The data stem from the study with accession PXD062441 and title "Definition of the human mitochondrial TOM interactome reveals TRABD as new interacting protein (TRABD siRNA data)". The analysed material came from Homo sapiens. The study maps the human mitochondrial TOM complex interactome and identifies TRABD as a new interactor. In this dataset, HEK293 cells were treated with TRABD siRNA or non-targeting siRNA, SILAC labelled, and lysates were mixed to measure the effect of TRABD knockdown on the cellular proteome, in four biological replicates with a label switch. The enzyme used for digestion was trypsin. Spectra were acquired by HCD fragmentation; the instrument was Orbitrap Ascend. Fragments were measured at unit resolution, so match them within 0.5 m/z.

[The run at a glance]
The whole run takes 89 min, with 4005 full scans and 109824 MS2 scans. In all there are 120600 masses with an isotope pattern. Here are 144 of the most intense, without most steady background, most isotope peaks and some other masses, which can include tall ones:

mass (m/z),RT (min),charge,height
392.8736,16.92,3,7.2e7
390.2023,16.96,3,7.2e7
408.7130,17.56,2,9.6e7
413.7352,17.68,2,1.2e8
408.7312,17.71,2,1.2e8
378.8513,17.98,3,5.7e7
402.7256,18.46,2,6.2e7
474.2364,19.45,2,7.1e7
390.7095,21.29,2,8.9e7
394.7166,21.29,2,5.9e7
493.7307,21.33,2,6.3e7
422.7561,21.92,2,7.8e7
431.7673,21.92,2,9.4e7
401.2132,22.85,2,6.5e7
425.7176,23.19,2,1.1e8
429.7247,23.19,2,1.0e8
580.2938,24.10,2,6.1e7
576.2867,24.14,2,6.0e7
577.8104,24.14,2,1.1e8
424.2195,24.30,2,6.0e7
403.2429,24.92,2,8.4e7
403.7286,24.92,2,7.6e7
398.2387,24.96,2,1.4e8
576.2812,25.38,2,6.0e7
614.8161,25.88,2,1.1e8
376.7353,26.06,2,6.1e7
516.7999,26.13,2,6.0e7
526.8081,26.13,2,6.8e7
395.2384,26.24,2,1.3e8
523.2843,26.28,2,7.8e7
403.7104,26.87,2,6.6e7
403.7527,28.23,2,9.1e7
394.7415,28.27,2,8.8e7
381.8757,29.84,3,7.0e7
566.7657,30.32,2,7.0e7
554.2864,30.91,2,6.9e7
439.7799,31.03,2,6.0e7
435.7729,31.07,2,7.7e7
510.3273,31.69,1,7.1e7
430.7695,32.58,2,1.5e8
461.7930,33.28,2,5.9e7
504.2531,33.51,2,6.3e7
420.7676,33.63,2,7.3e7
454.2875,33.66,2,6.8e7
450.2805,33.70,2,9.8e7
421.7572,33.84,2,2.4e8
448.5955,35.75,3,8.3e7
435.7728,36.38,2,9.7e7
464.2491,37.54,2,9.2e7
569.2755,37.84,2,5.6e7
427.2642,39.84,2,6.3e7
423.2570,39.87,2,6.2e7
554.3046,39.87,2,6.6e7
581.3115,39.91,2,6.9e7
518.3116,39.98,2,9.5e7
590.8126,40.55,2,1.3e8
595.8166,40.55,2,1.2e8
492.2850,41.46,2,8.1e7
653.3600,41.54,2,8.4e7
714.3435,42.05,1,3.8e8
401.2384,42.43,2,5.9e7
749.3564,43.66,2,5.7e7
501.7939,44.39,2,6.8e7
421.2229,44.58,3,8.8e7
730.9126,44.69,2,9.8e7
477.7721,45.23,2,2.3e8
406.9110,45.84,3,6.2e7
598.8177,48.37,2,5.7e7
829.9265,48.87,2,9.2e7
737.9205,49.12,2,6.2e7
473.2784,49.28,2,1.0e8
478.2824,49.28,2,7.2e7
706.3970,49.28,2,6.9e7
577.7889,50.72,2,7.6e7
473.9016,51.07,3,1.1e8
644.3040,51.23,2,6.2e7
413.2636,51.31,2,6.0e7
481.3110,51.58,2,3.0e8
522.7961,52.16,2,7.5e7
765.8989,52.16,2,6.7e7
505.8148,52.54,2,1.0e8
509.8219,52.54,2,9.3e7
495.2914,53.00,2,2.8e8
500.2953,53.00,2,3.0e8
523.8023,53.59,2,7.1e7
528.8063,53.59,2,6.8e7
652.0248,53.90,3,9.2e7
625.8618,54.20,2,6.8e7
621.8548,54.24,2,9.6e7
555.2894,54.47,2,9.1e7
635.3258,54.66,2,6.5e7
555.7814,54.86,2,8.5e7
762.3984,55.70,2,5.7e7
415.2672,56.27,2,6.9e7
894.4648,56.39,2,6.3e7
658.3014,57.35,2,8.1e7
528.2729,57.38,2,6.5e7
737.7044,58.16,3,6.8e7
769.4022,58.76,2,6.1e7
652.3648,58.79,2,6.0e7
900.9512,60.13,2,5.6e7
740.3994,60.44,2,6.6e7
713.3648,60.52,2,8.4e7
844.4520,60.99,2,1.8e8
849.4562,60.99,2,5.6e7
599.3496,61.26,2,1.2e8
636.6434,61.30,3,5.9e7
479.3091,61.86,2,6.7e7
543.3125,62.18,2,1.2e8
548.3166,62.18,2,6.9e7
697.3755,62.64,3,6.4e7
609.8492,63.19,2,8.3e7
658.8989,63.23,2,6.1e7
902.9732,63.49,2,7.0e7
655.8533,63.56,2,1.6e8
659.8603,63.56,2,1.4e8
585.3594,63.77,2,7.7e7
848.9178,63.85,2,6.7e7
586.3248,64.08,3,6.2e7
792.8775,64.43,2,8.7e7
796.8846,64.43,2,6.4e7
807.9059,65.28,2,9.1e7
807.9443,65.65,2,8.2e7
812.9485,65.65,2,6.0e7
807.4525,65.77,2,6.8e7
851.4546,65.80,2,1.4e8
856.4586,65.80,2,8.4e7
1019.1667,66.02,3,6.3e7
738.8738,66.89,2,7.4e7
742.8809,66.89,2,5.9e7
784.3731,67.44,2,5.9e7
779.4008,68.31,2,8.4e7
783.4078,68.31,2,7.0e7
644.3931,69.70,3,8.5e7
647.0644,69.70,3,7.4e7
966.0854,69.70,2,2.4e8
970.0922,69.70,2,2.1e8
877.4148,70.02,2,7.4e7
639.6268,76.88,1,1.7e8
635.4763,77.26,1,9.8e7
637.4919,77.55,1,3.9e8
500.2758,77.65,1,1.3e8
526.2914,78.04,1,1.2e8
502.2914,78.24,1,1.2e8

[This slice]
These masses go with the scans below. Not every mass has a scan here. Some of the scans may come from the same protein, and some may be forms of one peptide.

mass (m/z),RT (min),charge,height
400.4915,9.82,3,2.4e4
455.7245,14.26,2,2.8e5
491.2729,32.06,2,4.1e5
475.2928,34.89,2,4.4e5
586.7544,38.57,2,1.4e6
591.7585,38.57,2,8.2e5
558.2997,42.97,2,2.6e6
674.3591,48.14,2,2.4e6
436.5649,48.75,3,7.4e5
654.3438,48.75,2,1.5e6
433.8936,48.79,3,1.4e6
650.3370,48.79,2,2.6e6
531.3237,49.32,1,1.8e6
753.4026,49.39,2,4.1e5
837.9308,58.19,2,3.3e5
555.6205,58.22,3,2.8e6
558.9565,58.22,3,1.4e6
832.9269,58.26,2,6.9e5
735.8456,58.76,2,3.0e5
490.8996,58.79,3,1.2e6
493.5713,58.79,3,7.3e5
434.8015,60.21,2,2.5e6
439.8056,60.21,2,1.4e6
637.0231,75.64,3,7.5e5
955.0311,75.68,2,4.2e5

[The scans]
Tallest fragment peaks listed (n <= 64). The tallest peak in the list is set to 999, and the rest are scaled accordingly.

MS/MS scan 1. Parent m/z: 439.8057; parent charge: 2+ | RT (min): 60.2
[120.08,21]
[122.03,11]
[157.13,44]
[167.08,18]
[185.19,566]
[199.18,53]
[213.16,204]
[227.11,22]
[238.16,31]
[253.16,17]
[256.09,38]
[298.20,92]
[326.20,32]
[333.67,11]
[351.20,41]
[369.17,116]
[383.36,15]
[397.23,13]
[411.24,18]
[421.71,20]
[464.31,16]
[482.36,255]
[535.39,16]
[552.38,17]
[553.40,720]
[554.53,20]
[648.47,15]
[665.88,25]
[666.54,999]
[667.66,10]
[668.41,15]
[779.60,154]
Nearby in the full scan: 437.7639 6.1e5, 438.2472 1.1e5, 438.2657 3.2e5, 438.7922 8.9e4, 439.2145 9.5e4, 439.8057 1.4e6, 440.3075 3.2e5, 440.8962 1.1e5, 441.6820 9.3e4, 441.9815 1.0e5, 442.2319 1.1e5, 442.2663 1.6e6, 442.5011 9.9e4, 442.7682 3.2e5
Labelled peaks:
256.09,y(2) +AR[+10.0083]
369.17,y(3) +L
482.36,y(4) +L
553.40,y(5) +A
666.54,y(6) +I
779.60,y(7) +L
213.16,b(2) +VL
326.20,b(3) +I
238.16,y(2)-H2O
351.20,y(3)-H2O
298.20,a(3)
185.19,y(1) or a(2)
554.53,y(5)+i
667.66,y(6)+i
Peptide candidates:
* VLIALLAR[+10.0083] | 99%

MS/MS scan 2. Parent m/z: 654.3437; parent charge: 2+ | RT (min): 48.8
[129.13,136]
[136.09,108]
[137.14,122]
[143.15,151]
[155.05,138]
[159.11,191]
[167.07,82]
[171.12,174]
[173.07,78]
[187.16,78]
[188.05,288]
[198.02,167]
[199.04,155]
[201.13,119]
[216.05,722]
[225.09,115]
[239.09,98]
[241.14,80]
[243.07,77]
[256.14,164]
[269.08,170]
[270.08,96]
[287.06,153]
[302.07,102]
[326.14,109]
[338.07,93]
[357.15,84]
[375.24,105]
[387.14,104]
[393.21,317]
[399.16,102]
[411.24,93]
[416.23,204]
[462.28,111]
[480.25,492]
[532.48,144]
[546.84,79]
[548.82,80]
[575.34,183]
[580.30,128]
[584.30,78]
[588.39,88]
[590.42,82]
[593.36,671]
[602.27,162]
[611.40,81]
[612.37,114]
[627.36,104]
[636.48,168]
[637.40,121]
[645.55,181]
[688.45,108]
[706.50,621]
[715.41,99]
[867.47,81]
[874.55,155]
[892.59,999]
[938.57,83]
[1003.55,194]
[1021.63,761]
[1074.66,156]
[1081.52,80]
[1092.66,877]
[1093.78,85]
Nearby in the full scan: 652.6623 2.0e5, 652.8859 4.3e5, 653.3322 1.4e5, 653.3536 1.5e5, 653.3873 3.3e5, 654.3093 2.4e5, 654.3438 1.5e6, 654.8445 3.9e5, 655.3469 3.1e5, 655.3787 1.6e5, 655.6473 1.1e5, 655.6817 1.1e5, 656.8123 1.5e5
Labelled peaks:
155.05,y(1) +K[+8.0142]
256.14,y(2) +T
393.21,y(3) +H
480.25,y(4) +S
593.36,y(5) +L
706.50,y(6) +L
892.59,y(7) +W
1021.63,y(8) +E
1092.66,y(9) +A
546.84,y(9)^2
216.05,b(2) +NT
287.06,b(3) +A
416.23,b(4) +E
602.27,b(5) +W
715.41,b(6) +L
137.14,y(1)-H2O
239.09,y(2)-NH3
375.24,y(3)-H2O
462.28,y(4)-H2O
575.34,y(5)-H2O
688.45,y(6)-H2O
874.55,y(7)-H2O
1003.55,y(8)-H2O
1074.66,y(9)-H2O
198.02,b(2)-H2O
269.08,b(3)-H2O
399.16,b(4)-NH3
584.30,b(5)-H2O
188.05,a(2)
645.55,parent-H2O^2
159.11,W immonium
1093.78,y(9)+i
Peptide candidates:
* NTAEWLLSHTK[+8.0142] | 99%

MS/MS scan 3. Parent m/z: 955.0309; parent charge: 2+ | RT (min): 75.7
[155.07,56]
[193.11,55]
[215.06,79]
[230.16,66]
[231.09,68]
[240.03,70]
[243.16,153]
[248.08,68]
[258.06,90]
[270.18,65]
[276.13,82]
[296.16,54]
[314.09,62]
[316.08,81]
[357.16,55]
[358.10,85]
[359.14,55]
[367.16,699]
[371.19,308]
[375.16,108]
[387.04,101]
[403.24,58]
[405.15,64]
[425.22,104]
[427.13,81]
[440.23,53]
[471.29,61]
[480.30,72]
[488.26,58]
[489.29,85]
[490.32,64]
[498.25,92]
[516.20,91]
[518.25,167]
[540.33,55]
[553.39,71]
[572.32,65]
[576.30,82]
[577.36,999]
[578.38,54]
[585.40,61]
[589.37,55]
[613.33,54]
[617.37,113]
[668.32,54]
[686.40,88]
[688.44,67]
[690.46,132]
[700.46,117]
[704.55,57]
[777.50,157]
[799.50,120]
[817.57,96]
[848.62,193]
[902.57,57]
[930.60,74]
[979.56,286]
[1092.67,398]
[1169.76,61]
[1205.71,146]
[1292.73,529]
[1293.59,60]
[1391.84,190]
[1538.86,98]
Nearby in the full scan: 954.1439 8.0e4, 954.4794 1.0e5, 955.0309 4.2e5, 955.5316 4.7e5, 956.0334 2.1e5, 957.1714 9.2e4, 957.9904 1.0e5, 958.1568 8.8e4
Labelled peaks:
155.07,y(1) +K[+8.0142]
270.18,y(2) +D
367.16,y(3) +P
480.30,y(4) +L
577.36,y(5) +P
690.46,y(6) +I
777.50,y(7) +S
848.62,y(8) +A
425.22,y(8)^2
979.56,y(9) +M
1092.67,y(10) +L
1205.71,y(11) +I
1292.73,y(12) +S
1391.84,y(13) +V
1538.86,y(14) +F
243.16,b(2) +LE
371.19,b(3) +Q
518.25,b(4) +F
617.37,b(5) +V
704.55,b(6) +S
817.57,b(7) +I
930.60,b(8) +L
686.40,b(6)-H2O
799.50,b(7)-H2O
215.06,a(2)
589.37,a(5)
902.57,a(8)
578.38,y(5)+i
1293.59,y(12)+i
Peptide candidates:
* LEQFVSILMASIPLPDK[+8.0142] | 99%

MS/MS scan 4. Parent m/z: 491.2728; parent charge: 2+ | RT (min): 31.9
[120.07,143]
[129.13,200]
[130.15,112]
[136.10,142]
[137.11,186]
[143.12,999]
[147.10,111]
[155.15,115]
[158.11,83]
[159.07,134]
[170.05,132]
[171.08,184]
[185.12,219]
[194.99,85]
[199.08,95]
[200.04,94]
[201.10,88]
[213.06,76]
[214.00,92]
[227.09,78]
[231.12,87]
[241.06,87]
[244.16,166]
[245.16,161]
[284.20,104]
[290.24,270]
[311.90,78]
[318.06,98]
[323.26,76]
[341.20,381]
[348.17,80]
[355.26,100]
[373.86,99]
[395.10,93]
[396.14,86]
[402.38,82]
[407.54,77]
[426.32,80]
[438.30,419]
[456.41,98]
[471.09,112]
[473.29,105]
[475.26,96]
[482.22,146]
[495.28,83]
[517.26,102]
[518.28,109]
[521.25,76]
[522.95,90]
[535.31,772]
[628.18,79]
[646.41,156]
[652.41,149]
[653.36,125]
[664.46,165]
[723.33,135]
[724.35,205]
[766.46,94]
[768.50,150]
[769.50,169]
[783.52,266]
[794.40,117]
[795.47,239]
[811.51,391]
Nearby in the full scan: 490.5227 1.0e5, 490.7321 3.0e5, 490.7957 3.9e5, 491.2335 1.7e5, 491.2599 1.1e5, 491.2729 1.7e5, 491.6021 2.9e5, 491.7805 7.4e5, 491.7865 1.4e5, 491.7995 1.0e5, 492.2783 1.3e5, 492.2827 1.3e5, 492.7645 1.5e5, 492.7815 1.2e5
Labelled peaks:
147.10,y(1) +K
244.16,y(2) +P
341.20,y(3) +P
438.30,y(4) +P
535.31,y(5) +P
664.46,y(6) +E
811.51,y(7) +F
171.08,b(1) +[+57.0215]-I
318.06,b(2) +F
129.13,y(1)-H2O
227.09,y(2)-NH3
323.26,y(3)-H2O
518.28,y(5)-NH3
794.40,y(7)-NH3
143.12,a(1)
290.24,a(2)
482.22,parent-H2O^2
120.07,F immonium
Peptide candidates:
* [+57.0215]-IFEPPPPK | 90%

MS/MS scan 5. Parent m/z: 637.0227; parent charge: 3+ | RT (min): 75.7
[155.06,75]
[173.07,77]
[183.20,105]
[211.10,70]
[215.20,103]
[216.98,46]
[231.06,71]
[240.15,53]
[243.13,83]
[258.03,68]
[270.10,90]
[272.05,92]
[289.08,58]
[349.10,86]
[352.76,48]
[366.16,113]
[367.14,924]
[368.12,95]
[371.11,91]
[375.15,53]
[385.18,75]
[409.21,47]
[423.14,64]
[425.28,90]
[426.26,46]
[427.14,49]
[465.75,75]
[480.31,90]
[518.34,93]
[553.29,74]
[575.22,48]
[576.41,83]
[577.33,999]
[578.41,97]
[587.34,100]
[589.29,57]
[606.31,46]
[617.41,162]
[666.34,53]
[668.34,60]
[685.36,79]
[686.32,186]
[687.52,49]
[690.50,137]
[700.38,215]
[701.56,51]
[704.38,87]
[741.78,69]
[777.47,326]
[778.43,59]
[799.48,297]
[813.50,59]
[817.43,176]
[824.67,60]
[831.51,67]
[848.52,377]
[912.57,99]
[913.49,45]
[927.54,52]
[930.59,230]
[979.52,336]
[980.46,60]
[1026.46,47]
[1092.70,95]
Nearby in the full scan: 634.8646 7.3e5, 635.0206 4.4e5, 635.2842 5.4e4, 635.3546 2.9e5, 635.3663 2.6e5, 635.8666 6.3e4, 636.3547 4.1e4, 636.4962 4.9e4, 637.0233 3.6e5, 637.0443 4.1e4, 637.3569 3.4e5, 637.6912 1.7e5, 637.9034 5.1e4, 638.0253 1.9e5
The same neutral mass as scan 3, in a different charge state and at about the same time. Recurring here: scan 3's y(3), y(4), y(5), y(6), y(7), y(8), y(9) and y(10).
Labelled peaks:
155.06,y(1) +K[+8.0142]
270.10,y(2) +D
367.14,y(3) +P
480.31,y(4) +L
577.33,y(5) +P
690.50,y(6) +I
777.47,y(7) +S
848.52,y(8) +A
979.52,y(9) +M
1092.70,y(10) +L
243.13,b(2) +LE
371.11,b(3) +Q
518.34,b(4) +F
617.41,b(5) +V
704.38,b(6) +S
817.43,b(7) +I
930.59,b(8) +L
465.75,b(8)^2
831.51,y(8)-NH3
686.32,b(6)-H2O
799.48,b(7)-H2O
912.57,b(8)-H2O
215.20,a(2)
368.12,y(3)+i
578.41,y(5)+i
778.43,y(7)+i
980.46,y(9)+i
Peptide candidates:
* LEQFVSILMASIPLPDK[+8.0142] | 99%

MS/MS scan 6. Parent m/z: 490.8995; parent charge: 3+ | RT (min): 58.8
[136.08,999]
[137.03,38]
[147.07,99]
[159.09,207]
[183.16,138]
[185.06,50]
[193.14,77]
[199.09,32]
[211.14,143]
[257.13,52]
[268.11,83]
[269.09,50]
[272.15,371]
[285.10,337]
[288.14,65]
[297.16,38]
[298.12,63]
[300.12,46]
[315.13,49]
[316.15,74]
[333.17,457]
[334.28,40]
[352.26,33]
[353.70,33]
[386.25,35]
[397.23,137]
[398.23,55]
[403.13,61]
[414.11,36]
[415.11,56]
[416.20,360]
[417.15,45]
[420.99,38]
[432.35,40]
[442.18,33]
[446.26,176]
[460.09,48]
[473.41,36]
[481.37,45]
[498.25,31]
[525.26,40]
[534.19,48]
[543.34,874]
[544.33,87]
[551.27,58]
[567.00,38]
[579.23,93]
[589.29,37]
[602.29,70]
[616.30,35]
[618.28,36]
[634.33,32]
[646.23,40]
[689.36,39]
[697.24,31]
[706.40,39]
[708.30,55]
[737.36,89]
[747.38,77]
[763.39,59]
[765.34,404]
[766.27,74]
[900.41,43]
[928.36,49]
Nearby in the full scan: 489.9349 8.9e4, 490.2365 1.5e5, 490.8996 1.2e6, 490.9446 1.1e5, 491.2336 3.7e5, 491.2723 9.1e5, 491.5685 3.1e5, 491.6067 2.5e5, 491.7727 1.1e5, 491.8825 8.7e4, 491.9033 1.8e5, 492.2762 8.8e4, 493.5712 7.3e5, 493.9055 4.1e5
Labelled peaks:
147.07,y(1) +K
333.17,y(2) +W
446.26,y(3) +L
543.34,y(4) +P
272.15,y(4)^2
706.40,y(5) +Y
353.70,y(5)^2
763.39,y(6) +G
285.10,b(2) +FH
416.20,b(3) +M
579.23,b(4) +Y
708.30,b(5) +E
765.34,b(6) +G
928.36,b(7) +Y
315.13,y(2)-H2O
316.15,y(2)-NH3
525.26,y(4)-H2O
268.11,b(2)-NH3
257.13,a(2)
136.08,Y immonium
159.09,W immonium
417.15,b(3)+i
544.33,y(4)+i
766.27,b(6)+i
Peptide candidates:
* FHMYEGYPLWK | 99%

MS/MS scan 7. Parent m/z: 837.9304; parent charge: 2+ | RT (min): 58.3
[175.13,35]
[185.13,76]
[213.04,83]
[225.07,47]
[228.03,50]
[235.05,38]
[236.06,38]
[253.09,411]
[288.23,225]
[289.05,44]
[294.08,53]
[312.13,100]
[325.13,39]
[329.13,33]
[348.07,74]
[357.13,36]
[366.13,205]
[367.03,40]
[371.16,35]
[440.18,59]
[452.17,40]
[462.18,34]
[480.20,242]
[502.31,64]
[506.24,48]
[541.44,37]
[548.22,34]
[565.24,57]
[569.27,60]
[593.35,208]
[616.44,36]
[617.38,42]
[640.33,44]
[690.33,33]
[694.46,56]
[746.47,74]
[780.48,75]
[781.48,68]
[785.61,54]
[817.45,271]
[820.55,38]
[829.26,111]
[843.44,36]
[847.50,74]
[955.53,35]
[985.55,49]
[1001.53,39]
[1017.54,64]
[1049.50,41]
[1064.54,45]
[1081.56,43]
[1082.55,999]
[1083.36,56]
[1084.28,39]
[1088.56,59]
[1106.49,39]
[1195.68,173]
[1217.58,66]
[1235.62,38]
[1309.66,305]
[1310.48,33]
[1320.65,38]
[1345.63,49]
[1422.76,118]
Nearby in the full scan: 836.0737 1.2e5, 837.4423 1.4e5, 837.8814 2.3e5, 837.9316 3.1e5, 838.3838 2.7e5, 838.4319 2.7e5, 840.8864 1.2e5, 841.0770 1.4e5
Labelled peaks:
185.13,y(1) +R[+10.0083]
694.46,y(6)
985.55,y(9) +GFS
1082.55,y(10) +P
1195.68,y(11) +L
1309.66,y(12) +N
1422.76,y(13) +I
780.48,y(14)^2 +H
253.09,b(2) +DH
366.13,b(3) +I
480.20,b(4) +N
593.35,b(5) +L
690.33,b(6) +P
1064.54,y(10)-H2O
235.05,b(2)-H2O
348.07,b(3)-H2O
462.18,b(4)-H2O
225.07,a(2)
452.17,a(4)
565.24,a(5)
829.26,parent-H2O^2
367.03,b(3)+i
1083.36,y(10)+i
1310.48,y(12)+i
Peptide candidates:
* DHINLPGFSGQNPLR[+10.0083] | 99%

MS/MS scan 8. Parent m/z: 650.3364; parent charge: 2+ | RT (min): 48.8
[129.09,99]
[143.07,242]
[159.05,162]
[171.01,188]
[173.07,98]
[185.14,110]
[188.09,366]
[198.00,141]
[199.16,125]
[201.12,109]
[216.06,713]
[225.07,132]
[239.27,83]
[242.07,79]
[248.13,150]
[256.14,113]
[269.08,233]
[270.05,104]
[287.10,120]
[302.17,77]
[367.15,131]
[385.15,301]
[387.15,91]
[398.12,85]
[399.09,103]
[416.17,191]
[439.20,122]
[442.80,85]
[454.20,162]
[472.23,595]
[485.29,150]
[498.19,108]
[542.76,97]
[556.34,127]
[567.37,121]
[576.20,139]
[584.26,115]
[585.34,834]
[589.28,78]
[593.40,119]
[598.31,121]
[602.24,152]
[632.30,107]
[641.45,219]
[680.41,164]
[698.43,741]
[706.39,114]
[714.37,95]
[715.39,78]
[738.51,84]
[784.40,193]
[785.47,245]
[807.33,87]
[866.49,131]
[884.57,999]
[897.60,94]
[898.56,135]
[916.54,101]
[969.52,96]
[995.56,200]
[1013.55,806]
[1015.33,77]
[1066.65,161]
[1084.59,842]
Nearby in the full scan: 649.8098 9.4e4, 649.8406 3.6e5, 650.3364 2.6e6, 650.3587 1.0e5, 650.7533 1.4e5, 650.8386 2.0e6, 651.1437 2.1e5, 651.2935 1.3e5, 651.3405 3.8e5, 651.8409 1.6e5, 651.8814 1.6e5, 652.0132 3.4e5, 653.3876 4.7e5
Compared with scan 2, the neutral mass is about 8.01 Da lighter. Recurring here: scan 2's b(2), b(3), b(4), b(5) and b(6). Shifted by that mass: that scan's y(2) to 248.13, y(3) to 385.15, y(4) to 472.23, y(5) to 585.34, y(6) to 698.43.
Labelled peaks:
248.13,y(2) +TK
385.15,y(3) +H
472.23,y(4) +S
585.34,y(5) +L
698.43,y(6) +L
884.57,y(7) +W
442.80,y(7)^2
1013.55,y(8) +E
1084.59,y(9) +A
542.76,y(9)^2
593.40,y(10)^2 +T
216.06,b(2) +NT
287.10,b(3) +A
416.17,b(4) +E
602.24,b(5) +W
715.39,b(6) +L
129.09,y(1)-H2O
454.20,y(4)-H2O
567.37,y(5)-H2O
680.41,y(6)-H2O
866.49,y(7)-H2O
995.56,y(8)-H2O
198.00,b(2)-H2O
269.08,b(3)-H2O
398.12,b(4)-H2O
399.09,b(4)-NH3
584.26,b(5)-H2O
188.09,a(2)
641.45,parent-H2O^2
159.05,W immonium
Peptide candidates:
* NTAEWLLSHTK | 99%

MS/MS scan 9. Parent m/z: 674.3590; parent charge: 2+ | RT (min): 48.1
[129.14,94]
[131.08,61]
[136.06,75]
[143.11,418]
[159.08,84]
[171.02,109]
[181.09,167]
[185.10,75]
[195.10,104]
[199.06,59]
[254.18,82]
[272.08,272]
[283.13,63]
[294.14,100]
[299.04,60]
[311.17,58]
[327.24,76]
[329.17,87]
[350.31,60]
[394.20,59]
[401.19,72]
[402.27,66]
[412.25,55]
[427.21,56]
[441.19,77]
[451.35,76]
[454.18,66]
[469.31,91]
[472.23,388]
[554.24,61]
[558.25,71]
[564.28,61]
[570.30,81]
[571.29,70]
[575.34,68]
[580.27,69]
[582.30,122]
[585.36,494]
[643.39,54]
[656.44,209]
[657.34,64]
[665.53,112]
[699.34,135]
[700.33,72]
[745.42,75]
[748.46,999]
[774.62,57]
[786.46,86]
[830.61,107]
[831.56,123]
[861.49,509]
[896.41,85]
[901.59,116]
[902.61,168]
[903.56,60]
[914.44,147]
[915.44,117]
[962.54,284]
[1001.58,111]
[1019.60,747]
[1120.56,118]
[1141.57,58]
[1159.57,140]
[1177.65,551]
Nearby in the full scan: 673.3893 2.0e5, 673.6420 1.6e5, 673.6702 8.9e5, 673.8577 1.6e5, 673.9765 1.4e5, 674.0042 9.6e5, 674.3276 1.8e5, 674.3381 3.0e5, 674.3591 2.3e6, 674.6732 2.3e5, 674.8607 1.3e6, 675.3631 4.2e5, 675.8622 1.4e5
Labelled peaks:
185.10,y(1) +R[+10.0083]
272.08,y(2) +S
401.19,y(3) +E
472.23,y(4) +A
585.36,y(5) +I
748.46,y(6) +Y
861.49,y(7) +L
962.54,y(8) +T
1019.60,y(9) +G
1120.56,y(10) +T
1177.65,y(11) +G
171.02,b(2) +GL
329.17,b(4) +GT
254.18,y(2)-H2O
454.18,y(4)-H2O
1001.58,y(9)-H2O
1159.57,y(11)-H2O
311.17,b(4)-H2O
469.31,b(6)-H2O
582.30,b(7)-H2O
745.42,b(8)-H2O
143.11,a(2)
665.53,parent-H2O^2
136.06,Y immonium
Peptide candidates:
* GLGTGTLYIAESR[+10.0083] | 99%

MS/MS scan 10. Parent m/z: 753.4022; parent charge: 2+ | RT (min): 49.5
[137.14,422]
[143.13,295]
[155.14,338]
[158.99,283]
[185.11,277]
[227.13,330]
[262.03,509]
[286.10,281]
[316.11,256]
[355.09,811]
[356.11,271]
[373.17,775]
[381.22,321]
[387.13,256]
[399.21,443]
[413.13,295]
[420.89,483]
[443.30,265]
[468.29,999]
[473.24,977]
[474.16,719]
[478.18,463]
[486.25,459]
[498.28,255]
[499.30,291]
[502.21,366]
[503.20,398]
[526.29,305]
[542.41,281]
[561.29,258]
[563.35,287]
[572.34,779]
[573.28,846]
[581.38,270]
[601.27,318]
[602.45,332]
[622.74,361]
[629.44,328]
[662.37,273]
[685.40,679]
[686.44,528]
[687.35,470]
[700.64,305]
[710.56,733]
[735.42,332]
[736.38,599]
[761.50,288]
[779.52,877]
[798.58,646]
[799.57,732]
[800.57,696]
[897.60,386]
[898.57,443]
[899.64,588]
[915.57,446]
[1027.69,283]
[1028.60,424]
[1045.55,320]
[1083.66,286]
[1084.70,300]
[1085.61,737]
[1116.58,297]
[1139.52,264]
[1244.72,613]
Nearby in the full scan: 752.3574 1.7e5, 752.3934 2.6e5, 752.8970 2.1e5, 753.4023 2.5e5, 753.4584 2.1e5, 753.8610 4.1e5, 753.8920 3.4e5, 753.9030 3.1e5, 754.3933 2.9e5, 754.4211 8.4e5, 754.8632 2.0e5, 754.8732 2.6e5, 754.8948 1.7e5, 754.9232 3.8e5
Labelled peaks:
155.14,y(1) +K[+8.0142]
779.52,y(6)
915.57,y(7) +K[+8.0142]
1028.60,y(8) +I
572.34,y(9)^2 +D
1244.72,y(10) +T
262.03,b(2) +TC[+57.0215]
478.18,b(4) +TD
1139.52,b(9)
137.14,y(1)-H2O
761.50,y(6)-H2O
573.28,b(5)-H2O
563.35,y(9)-H2O^2 or a(5)
158.99,W immonium
Peptide candidates:
* TC[+57.0215]TDIK[+8.0142]PEWLVK[+8.0142] | 99%

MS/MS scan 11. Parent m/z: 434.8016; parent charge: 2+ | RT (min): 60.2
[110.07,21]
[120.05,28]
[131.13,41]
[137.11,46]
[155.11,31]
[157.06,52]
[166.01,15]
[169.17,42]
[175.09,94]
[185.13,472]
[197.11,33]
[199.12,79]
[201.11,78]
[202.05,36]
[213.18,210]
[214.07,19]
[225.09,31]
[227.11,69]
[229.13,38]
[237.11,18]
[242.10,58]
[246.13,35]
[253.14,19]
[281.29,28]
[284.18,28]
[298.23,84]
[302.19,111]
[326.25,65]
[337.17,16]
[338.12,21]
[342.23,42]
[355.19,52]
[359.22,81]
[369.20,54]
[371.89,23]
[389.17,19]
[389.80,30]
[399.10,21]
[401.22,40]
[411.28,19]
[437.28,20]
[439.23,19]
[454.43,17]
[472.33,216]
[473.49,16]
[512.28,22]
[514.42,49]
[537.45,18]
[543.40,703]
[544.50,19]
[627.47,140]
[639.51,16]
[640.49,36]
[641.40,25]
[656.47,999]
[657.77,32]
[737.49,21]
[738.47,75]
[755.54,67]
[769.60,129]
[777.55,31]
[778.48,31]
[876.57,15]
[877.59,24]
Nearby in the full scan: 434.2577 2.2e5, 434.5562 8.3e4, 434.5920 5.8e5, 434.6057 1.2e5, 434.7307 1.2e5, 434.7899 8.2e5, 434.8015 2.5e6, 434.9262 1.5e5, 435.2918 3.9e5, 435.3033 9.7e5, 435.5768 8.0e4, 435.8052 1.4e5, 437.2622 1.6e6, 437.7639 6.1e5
Compared with scan 1, this peptide measures about 10.01 Da lighter. Recurring here: scan 1's b(2) and b(3). Shifted by that mass: scan 1's y(2) to 246.13, y(3) to 359.22, y(4) to 472.33, y(5) to 543.40, y(6) to 656.47.
Labelled peaks:
175.09,y(1) +R
246.13,y(2) +A
359.22,y(3) +L
472.33,y(4) +L
543.40,y(5) +A
656.47,y(6) +I
769.60,y(7) +L
213.18,b(2) +VL
326.25,b(3) +I
157.06,y(1)-H2O
229.13,y(2)-NH3
342.23,y(3)-NH3
185.13,a(2)
298.23,a(3)
473.49,y(4)+i
544.50,y(5)+i
Peptide candidates:
* VLIALLAR | 99%

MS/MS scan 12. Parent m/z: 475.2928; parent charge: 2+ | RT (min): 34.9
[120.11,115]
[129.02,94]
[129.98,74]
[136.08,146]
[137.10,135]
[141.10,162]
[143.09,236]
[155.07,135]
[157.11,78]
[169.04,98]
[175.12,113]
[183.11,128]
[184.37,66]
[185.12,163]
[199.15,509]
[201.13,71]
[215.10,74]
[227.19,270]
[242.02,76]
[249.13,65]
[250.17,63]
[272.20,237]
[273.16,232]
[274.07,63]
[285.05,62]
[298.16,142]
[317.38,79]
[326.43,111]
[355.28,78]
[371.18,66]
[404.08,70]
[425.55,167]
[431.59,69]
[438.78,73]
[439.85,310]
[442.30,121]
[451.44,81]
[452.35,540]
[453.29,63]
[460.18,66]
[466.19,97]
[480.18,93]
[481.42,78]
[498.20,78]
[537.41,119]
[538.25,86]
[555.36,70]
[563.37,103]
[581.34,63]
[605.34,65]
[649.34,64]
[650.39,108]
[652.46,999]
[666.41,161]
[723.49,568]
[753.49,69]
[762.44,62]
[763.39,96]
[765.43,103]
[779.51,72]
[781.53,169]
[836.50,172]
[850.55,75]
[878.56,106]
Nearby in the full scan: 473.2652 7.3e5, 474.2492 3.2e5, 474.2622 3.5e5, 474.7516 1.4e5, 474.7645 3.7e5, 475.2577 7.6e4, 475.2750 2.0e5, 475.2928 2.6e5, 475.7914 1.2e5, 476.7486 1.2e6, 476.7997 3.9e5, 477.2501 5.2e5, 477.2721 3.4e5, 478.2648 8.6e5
Labelled peaks:
155.07,y(1) +K[+8.0142]
242.02,y(2) +S
355.28,y(3) +L
452.35,y(4) +P
581.34,y(5) +E
652.46,y(6) +A
723.49,y(7) +A
836.50,y(8) +L
227.19,b(2) +LL
298.16,b(3) +A
498.20,b(5) +AE
563.37,y(5)-H2O
480.18,b(5)-H2O
199.15,a(2)
466.19,parent-H2O^2
453.29,y(4)+i
Peptide candidates:
* LLAAEPLSK[+8.0142] | 99%

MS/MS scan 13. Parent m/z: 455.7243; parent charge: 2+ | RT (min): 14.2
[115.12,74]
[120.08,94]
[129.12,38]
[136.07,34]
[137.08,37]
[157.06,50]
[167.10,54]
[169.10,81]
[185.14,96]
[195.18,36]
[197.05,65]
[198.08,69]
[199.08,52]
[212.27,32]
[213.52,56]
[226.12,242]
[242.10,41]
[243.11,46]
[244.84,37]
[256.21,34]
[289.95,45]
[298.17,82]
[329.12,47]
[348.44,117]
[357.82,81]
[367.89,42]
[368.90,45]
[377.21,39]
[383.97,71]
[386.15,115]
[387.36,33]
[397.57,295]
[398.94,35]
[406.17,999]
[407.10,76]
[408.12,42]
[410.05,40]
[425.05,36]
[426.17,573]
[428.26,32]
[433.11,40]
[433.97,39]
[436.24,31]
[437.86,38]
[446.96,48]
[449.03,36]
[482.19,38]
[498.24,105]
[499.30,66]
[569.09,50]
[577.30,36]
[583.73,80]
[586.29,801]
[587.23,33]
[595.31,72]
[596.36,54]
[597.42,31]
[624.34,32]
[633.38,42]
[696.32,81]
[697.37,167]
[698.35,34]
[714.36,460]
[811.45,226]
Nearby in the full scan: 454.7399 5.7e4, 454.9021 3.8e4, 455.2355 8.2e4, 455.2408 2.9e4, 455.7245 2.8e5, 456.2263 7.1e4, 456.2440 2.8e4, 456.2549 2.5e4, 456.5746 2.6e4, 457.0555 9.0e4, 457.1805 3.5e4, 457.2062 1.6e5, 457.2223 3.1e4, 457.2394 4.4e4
Labelled peaks:
185.14,y(1) +R[+10.0083]
242.10,y(2) +G
329.12,y(3) +S
426.17,y(4) +P
586.29,y(5) +C[+57.0215]
714.36,y(6) +Q
357.82,y(6)^2
811.45,y(7) +P
406.17,y(7)^2
197.05,b(2) +VP
167.10,y(1)-H2O
696.32,y(6)-H2O
697.37,y(6)-NH3
169.10,a(2)
587.23,y(5)+i
Peptide candidates:
* VPQC[+57.0215]PSGR[+10.0083] | 99%

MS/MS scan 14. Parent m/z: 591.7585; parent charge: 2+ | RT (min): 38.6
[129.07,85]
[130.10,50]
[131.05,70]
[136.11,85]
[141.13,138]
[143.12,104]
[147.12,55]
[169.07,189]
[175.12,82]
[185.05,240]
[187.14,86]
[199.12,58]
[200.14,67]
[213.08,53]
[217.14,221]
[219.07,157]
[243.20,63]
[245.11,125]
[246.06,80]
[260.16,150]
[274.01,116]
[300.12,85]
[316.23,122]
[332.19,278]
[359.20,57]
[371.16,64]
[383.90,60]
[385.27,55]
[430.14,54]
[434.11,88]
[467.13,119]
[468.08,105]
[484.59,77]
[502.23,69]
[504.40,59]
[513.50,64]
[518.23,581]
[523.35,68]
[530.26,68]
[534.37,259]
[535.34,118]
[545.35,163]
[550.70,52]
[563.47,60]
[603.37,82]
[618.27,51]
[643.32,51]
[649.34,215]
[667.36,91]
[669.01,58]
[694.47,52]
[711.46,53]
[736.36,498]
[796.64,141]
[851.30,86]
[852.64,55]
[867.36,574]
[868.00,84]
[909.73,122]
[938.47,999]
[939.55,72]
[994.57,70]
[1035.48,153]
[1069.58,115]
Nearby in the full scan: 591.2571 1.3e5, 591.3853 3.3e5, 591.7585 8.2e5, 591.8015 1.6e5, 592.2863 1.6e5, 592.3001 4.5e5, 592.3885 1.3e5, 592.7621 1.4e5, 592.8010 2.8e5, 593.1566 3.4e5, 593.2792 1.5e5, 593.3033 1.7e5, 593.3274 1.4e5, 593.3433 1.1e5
Labelled peaks:
185.05,y(1) +R[+10.0083]
300.12,y(2) +D
736.36,y(6)
867.36,y(7) +M
938.47,y(8) +A
1035.48,y(9) +P
518.23,y(9)^2
245.11,b(2) +FP
316.23,b(3) +A
217.14,a(2)
534.37,y(4) or b(5)
649.34,y(5) or b(6)
136.11,Y immonium
939.55,y(8)+i
Peptide candidates:
* FPAMSDAYDR[+10.0083] | 99%

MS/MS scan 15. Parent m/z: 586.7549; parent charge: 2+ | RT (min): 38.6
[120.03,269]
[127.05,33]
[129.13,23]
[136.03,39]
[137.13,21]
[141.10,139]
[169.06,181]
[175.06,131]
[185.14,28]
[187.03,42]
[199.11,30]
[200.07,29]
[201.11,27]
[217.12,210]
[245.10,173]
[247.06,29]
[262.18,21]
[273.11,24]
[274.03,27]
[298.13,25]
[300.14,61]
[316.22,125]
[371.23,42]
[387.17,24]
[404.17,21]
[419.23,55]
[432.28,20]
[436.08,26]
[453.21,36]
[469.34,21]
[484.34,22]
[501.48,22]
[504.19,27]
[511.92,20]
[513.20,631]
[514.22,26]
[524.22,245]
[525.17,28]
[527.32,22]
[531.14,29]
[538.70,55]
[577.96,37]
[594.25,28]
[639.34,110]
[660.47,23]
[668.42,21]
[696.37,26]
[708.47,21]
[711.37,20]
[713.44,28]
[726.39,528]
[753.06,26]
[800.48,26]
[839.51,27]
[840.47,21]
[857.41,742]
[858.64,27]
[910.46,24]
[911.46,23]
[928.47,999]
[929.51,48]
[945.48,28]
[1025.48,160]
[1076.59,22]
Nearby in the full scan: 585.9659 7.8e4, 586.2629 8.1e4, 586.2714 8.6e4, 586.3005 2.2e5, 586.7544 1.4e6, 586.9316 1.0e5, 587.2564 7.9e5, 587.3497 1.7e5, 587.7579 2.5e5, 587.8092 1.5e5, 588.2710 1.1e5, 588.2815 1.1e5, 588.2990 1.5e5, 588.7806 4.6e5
Relative to scan 14, the neutral mass is about 10.01 Da lighter. Recurring here: scan 14's b(2) and b(3). Moved by the same mass: that scan's y(1) to 175.06, y(6) to 726.39, y(7) to 857.41, y(8) to 928.47, y(9) to 1025.48.
Labelled peaks:
175.06,y(1) +R
453.21,y(3) +YD
524.22,y(4) +A
639.34,y(5) +D
726.39,y(6) +S
857.41,y(7) +M
928.47,y(8) +A
1025.48,y(9) +P
513.20,y(9)^2
245.10,b(2) +FP
316.22,b(3) +A
273.11,y(2)-NH3
910.46,y(8)-H2O
298.13,b(3)-H2O
217.12,a(2)
419.23,a(4)
136.03,Y immonium
525.17,y(4)+i
929.51,y(8)+i
Peptide candidates:
* FPAMSDAYDR | 99%

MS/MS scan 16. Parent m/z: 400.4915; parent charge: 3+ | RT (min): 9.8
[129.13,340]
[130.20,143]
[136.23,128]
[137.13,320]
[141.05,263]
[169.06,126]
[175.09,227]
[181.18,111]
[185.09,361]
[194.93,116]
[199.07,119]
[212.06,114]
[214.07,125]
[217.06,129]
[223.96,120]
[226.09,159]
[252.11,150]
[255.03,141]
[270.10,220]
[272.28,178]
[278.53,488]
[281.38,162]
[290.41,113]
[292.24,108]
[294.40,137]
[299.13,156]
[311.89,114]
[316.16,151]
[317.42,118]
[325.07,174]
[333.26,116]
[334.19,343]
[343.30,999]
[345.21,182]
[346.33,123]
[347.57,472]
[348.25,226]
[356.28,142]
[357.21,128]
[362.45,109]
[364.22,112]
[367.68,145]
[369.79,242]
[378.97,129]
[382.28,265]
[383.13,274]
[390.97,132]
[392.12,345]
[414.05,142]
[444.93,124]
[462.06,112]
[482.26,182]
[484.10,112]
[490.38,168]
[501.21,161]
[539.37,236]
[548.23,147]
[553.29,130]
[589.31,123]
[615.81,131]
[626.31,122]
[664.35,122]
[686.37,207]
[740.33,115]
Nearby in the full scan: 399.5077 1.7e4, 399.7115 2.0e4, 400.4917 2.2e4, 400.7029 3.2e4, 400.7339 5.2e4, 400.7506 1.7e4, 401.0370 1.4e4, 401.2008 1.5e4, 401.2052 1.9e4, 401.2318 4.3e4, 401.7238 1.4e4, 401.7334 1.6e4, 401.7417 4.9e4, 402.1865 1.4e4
Labelled peaks:
185.09,y(1) +R[+10.0083]
482.26,y(3) +HC[+57.0215]
740.33,y(5) +EE
217.06,b(2) +TD
589.31,b(5) +QDE
345.21,y(2) or b(3)
Peptide candidates:
* TDQDEEHC[+57.0215]R[+10.0083] | 60%

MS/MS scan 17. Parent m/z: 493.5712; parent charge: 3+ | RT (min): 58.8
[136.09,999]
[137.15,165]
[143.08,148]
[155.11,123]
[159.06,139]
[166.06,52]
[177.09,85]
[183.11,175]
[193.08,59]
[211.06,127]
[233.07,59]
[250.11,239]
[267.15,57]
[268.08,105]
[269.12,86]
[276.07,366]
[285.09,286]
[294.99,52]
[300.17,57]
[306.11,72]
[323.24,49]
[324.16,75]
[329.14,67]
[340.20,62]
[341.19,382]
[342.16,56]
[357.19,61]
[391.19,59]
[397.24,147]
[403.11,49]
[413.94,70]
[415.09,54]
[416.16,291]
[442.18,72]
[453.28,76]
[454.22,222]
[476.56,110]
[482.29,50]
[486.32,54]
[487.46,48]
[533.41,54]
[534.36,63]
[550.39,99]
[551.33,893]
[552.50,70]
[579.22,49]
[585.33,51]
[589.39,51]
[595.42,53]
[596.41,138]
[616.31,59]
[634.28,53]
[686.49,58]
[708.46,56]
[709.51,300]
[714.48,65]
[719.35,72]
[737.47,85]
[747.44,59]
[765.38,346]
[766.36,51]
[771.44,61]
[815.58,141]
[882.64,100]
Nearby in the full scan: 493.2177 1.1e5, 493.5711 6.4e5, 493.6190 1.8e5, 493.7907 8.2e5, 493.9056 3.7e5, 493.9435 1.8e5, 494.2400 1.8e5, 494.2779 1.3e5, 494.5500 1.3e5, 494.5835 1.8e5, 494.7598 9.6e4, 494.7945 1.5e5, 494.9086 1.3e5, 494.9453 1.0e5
Against scan 6, this peptide measures about 8.02 Da heavier. Shared peaks include that scan's b(2), b(3), b(4) and b(6). Shifted by that mass, divided by the ion's charge: scan 6's y(1) to 155.11, y(2) to 341.19, y(3) to 454.22, y(4) to 551.33, y(4)^2 to 276.07.
Labelled peaks:
155.11,y(1) +K[+8.0142]
341.19,y(2) +W
454.22,y(3) +L
551.33,y(4) +P
276.07,y(4)^2
714.48,y(5) +Y
771.44,y(6) +G
285.09,b(2) +FH
143.08,b(2)^2
416.16,b(3) +M
579.22,b(4) +Y
765.38,b(6) +EG
324.16,y(2)-NH3
267.15,b(2)-H2O
136.09,Y immonium
159.06,W immonium
552.50,y(4)+i
766.36,b(6)+i
Peptide candidates:
* FHMYEGYPLWK[+8.0142] | 99%

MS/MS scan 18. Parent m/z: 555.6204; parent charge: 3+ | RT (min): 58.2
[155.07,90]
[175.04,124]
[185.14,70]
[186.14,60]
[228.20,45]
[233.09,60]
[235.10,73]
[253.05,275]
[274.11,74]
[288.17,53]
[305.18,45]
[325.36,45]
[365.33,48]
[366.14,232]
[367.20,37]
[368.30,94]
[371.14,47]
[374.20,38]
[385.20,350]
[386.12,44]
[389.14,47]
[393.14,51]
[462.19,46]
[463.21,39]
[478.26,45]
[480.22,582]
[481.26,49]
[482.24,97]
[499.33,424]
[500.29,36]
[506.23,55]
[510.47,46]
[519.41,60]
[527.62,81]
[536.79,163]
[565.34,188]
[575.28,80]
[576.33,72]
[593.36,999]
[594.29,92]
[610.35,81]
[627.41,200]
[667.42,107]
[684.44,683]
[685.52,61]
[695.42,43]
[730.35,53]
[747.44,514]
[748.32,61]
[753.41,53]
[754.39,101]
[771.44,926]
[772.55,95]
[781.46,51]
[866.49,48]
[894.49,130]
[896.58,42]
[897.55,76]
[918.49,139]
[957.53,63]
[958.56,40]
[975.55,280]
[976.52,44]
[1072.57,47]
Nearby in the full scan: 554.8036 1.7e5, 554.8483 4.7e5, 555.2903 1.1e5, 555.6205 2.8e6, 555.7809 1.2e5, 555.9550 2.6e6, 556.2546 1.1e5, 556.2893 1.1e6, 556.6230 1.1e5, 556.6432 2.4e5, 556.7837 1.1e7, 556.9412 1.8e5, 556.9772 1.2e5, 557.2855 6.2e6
Relative to scan 7, the neutral mass is about 10.01 Da lighter. Recurring here: that scan's b(2), b(3) and b(4). Shifted by that mass: that scan's y(1) to 175.04, y(6) to 684.44, y(9) to 975.55, y(10) to 1072.57.
Labelled peaks:
175.04,y(1) +R
288.17,y(2) +L
385.20,y(3) +P
499.33,y(4) +N
627.41,y(5) +Q
684.44,y(6) +G
771.44,y(7) +S
918.49,y(8) +F
975.55,y(9) +G
1072.57,y(10) +P
536.79,y(10)^2
253.05,b(2) +DH
366.14,b(3) +I
480.22,b(4) +N
747.44,b(7) +LPG
374.20,b(7)^2
894.49,b(8) +F
368.30,y(3)-NH3
610.35,y(5)-NH3
667.42,y(6)-NH3
753.41,y(7)-H2O
754.39,y(7)-NH3
957.53,y(9)-H2O
235.10,b(2)-H2O
462.19,b(4)-H2O
730.35,b(7)-NH3
565.34,a(5)
482.24,b(9)-H2O^2 or y(4)-NH3
593.36,b(5) or y(11)^2
367.20,b(3)+i
386.12,y(3)+i
481.26,b(4)+i
500.29,y(4)+i
685.52,y(6)+i
748.32,b(7)+i
772.55,y(7)+i
958.56,y(9)-H2O+i
976.52,y(9)+i
Peptide candidates:
* DHINLPGFSGQNPLR | 99%

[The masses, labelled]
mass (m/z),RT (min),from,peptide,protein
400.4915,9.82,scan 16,TDQDEEHC[+57.0215]R[+10.0083] (uncertain),"ADRM1, if the peptide is right"
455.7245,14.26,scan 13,VPQC[+57.0215]PSGR[+10.0083],ADRM1
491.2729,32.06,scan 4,[+57.0215]-IFEPPPPK,DHX15
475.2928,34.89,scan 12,LLAAEPLSK[+8.0142],COLGALT1
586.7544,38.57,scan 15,FPAMSDAYDR,PNP
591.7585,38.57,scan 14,FPAMSDAYDR[+10.0083],PNP
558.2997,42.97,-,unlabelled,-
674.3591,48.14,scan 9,GLGTGTLYIAESR[+10.0083],CLNS1A
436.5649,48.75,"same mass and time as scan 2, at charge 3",NTAEWLLSHTK[+8.0142],PNP
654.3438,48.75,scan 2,NTAEWLLSHTK[+8.0142],PNP
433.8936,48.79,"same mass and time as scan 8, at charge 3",NTAEWLLSHTK,PNP
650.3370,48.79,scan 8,NTAEWLLSHTK,PNP
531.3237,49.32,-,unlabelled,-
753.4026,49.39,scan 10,TC[+57.0215]TDIK[+8.0142]PEWLVK[+8.0142],DHX15
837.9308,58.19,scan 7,DHINLPGFSGQNPLR[+10.0083],PNP
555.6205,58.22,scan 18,DHINLPGFSGQNPLR,PNP
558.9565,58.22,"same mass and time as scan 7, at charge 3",DHINLPGFSGQNPLR[+10.0083],PNP
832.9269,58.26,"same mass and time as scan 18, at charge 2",DHINLPGFSGQNPLR,PNP
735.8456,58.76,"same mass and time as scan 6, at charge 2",FHMYEGYPLWK,PNP
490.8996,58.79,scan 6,FHMYEGYPLWK,PNP
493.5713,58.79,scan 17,FHMYEGYPLWK[+8.0142],PNP
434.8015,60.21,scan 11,VLIALLAR,COLGALT1
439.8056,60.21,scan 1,VLIALLAR[+10.0083],COLGALT1
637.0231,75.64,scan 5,LEQFVSILMASIPLPDK[+8.0142],PNP
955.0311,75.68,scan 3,LEQFVSILMASIPLPDK[+8.0142],PNP

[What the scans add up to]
- Scans 1, 11 and 12: 2 peptides of Procollagen galactosyltransferase 1 (COLGALT1, Q8NBJ5). These scans cover residues 54-61 and 509-517 of its 622 residues.
- Scans 2, 3, 5, 6, 7, 8, 14, 15, 17 and 18: 5 peptides of Purine nucleoside phosphorylase (PNP, P00491). These scans cover residues 12-22, 85-95, 134-148, 159-168 and 271-287 of its 289 residues.
- Scans 4 and 10: 2 peptides of ATP-dependent RNA helicase DHX15 (DHX15, O43143). These scans cover residues 400-407 and 749-760 of its 795 residues.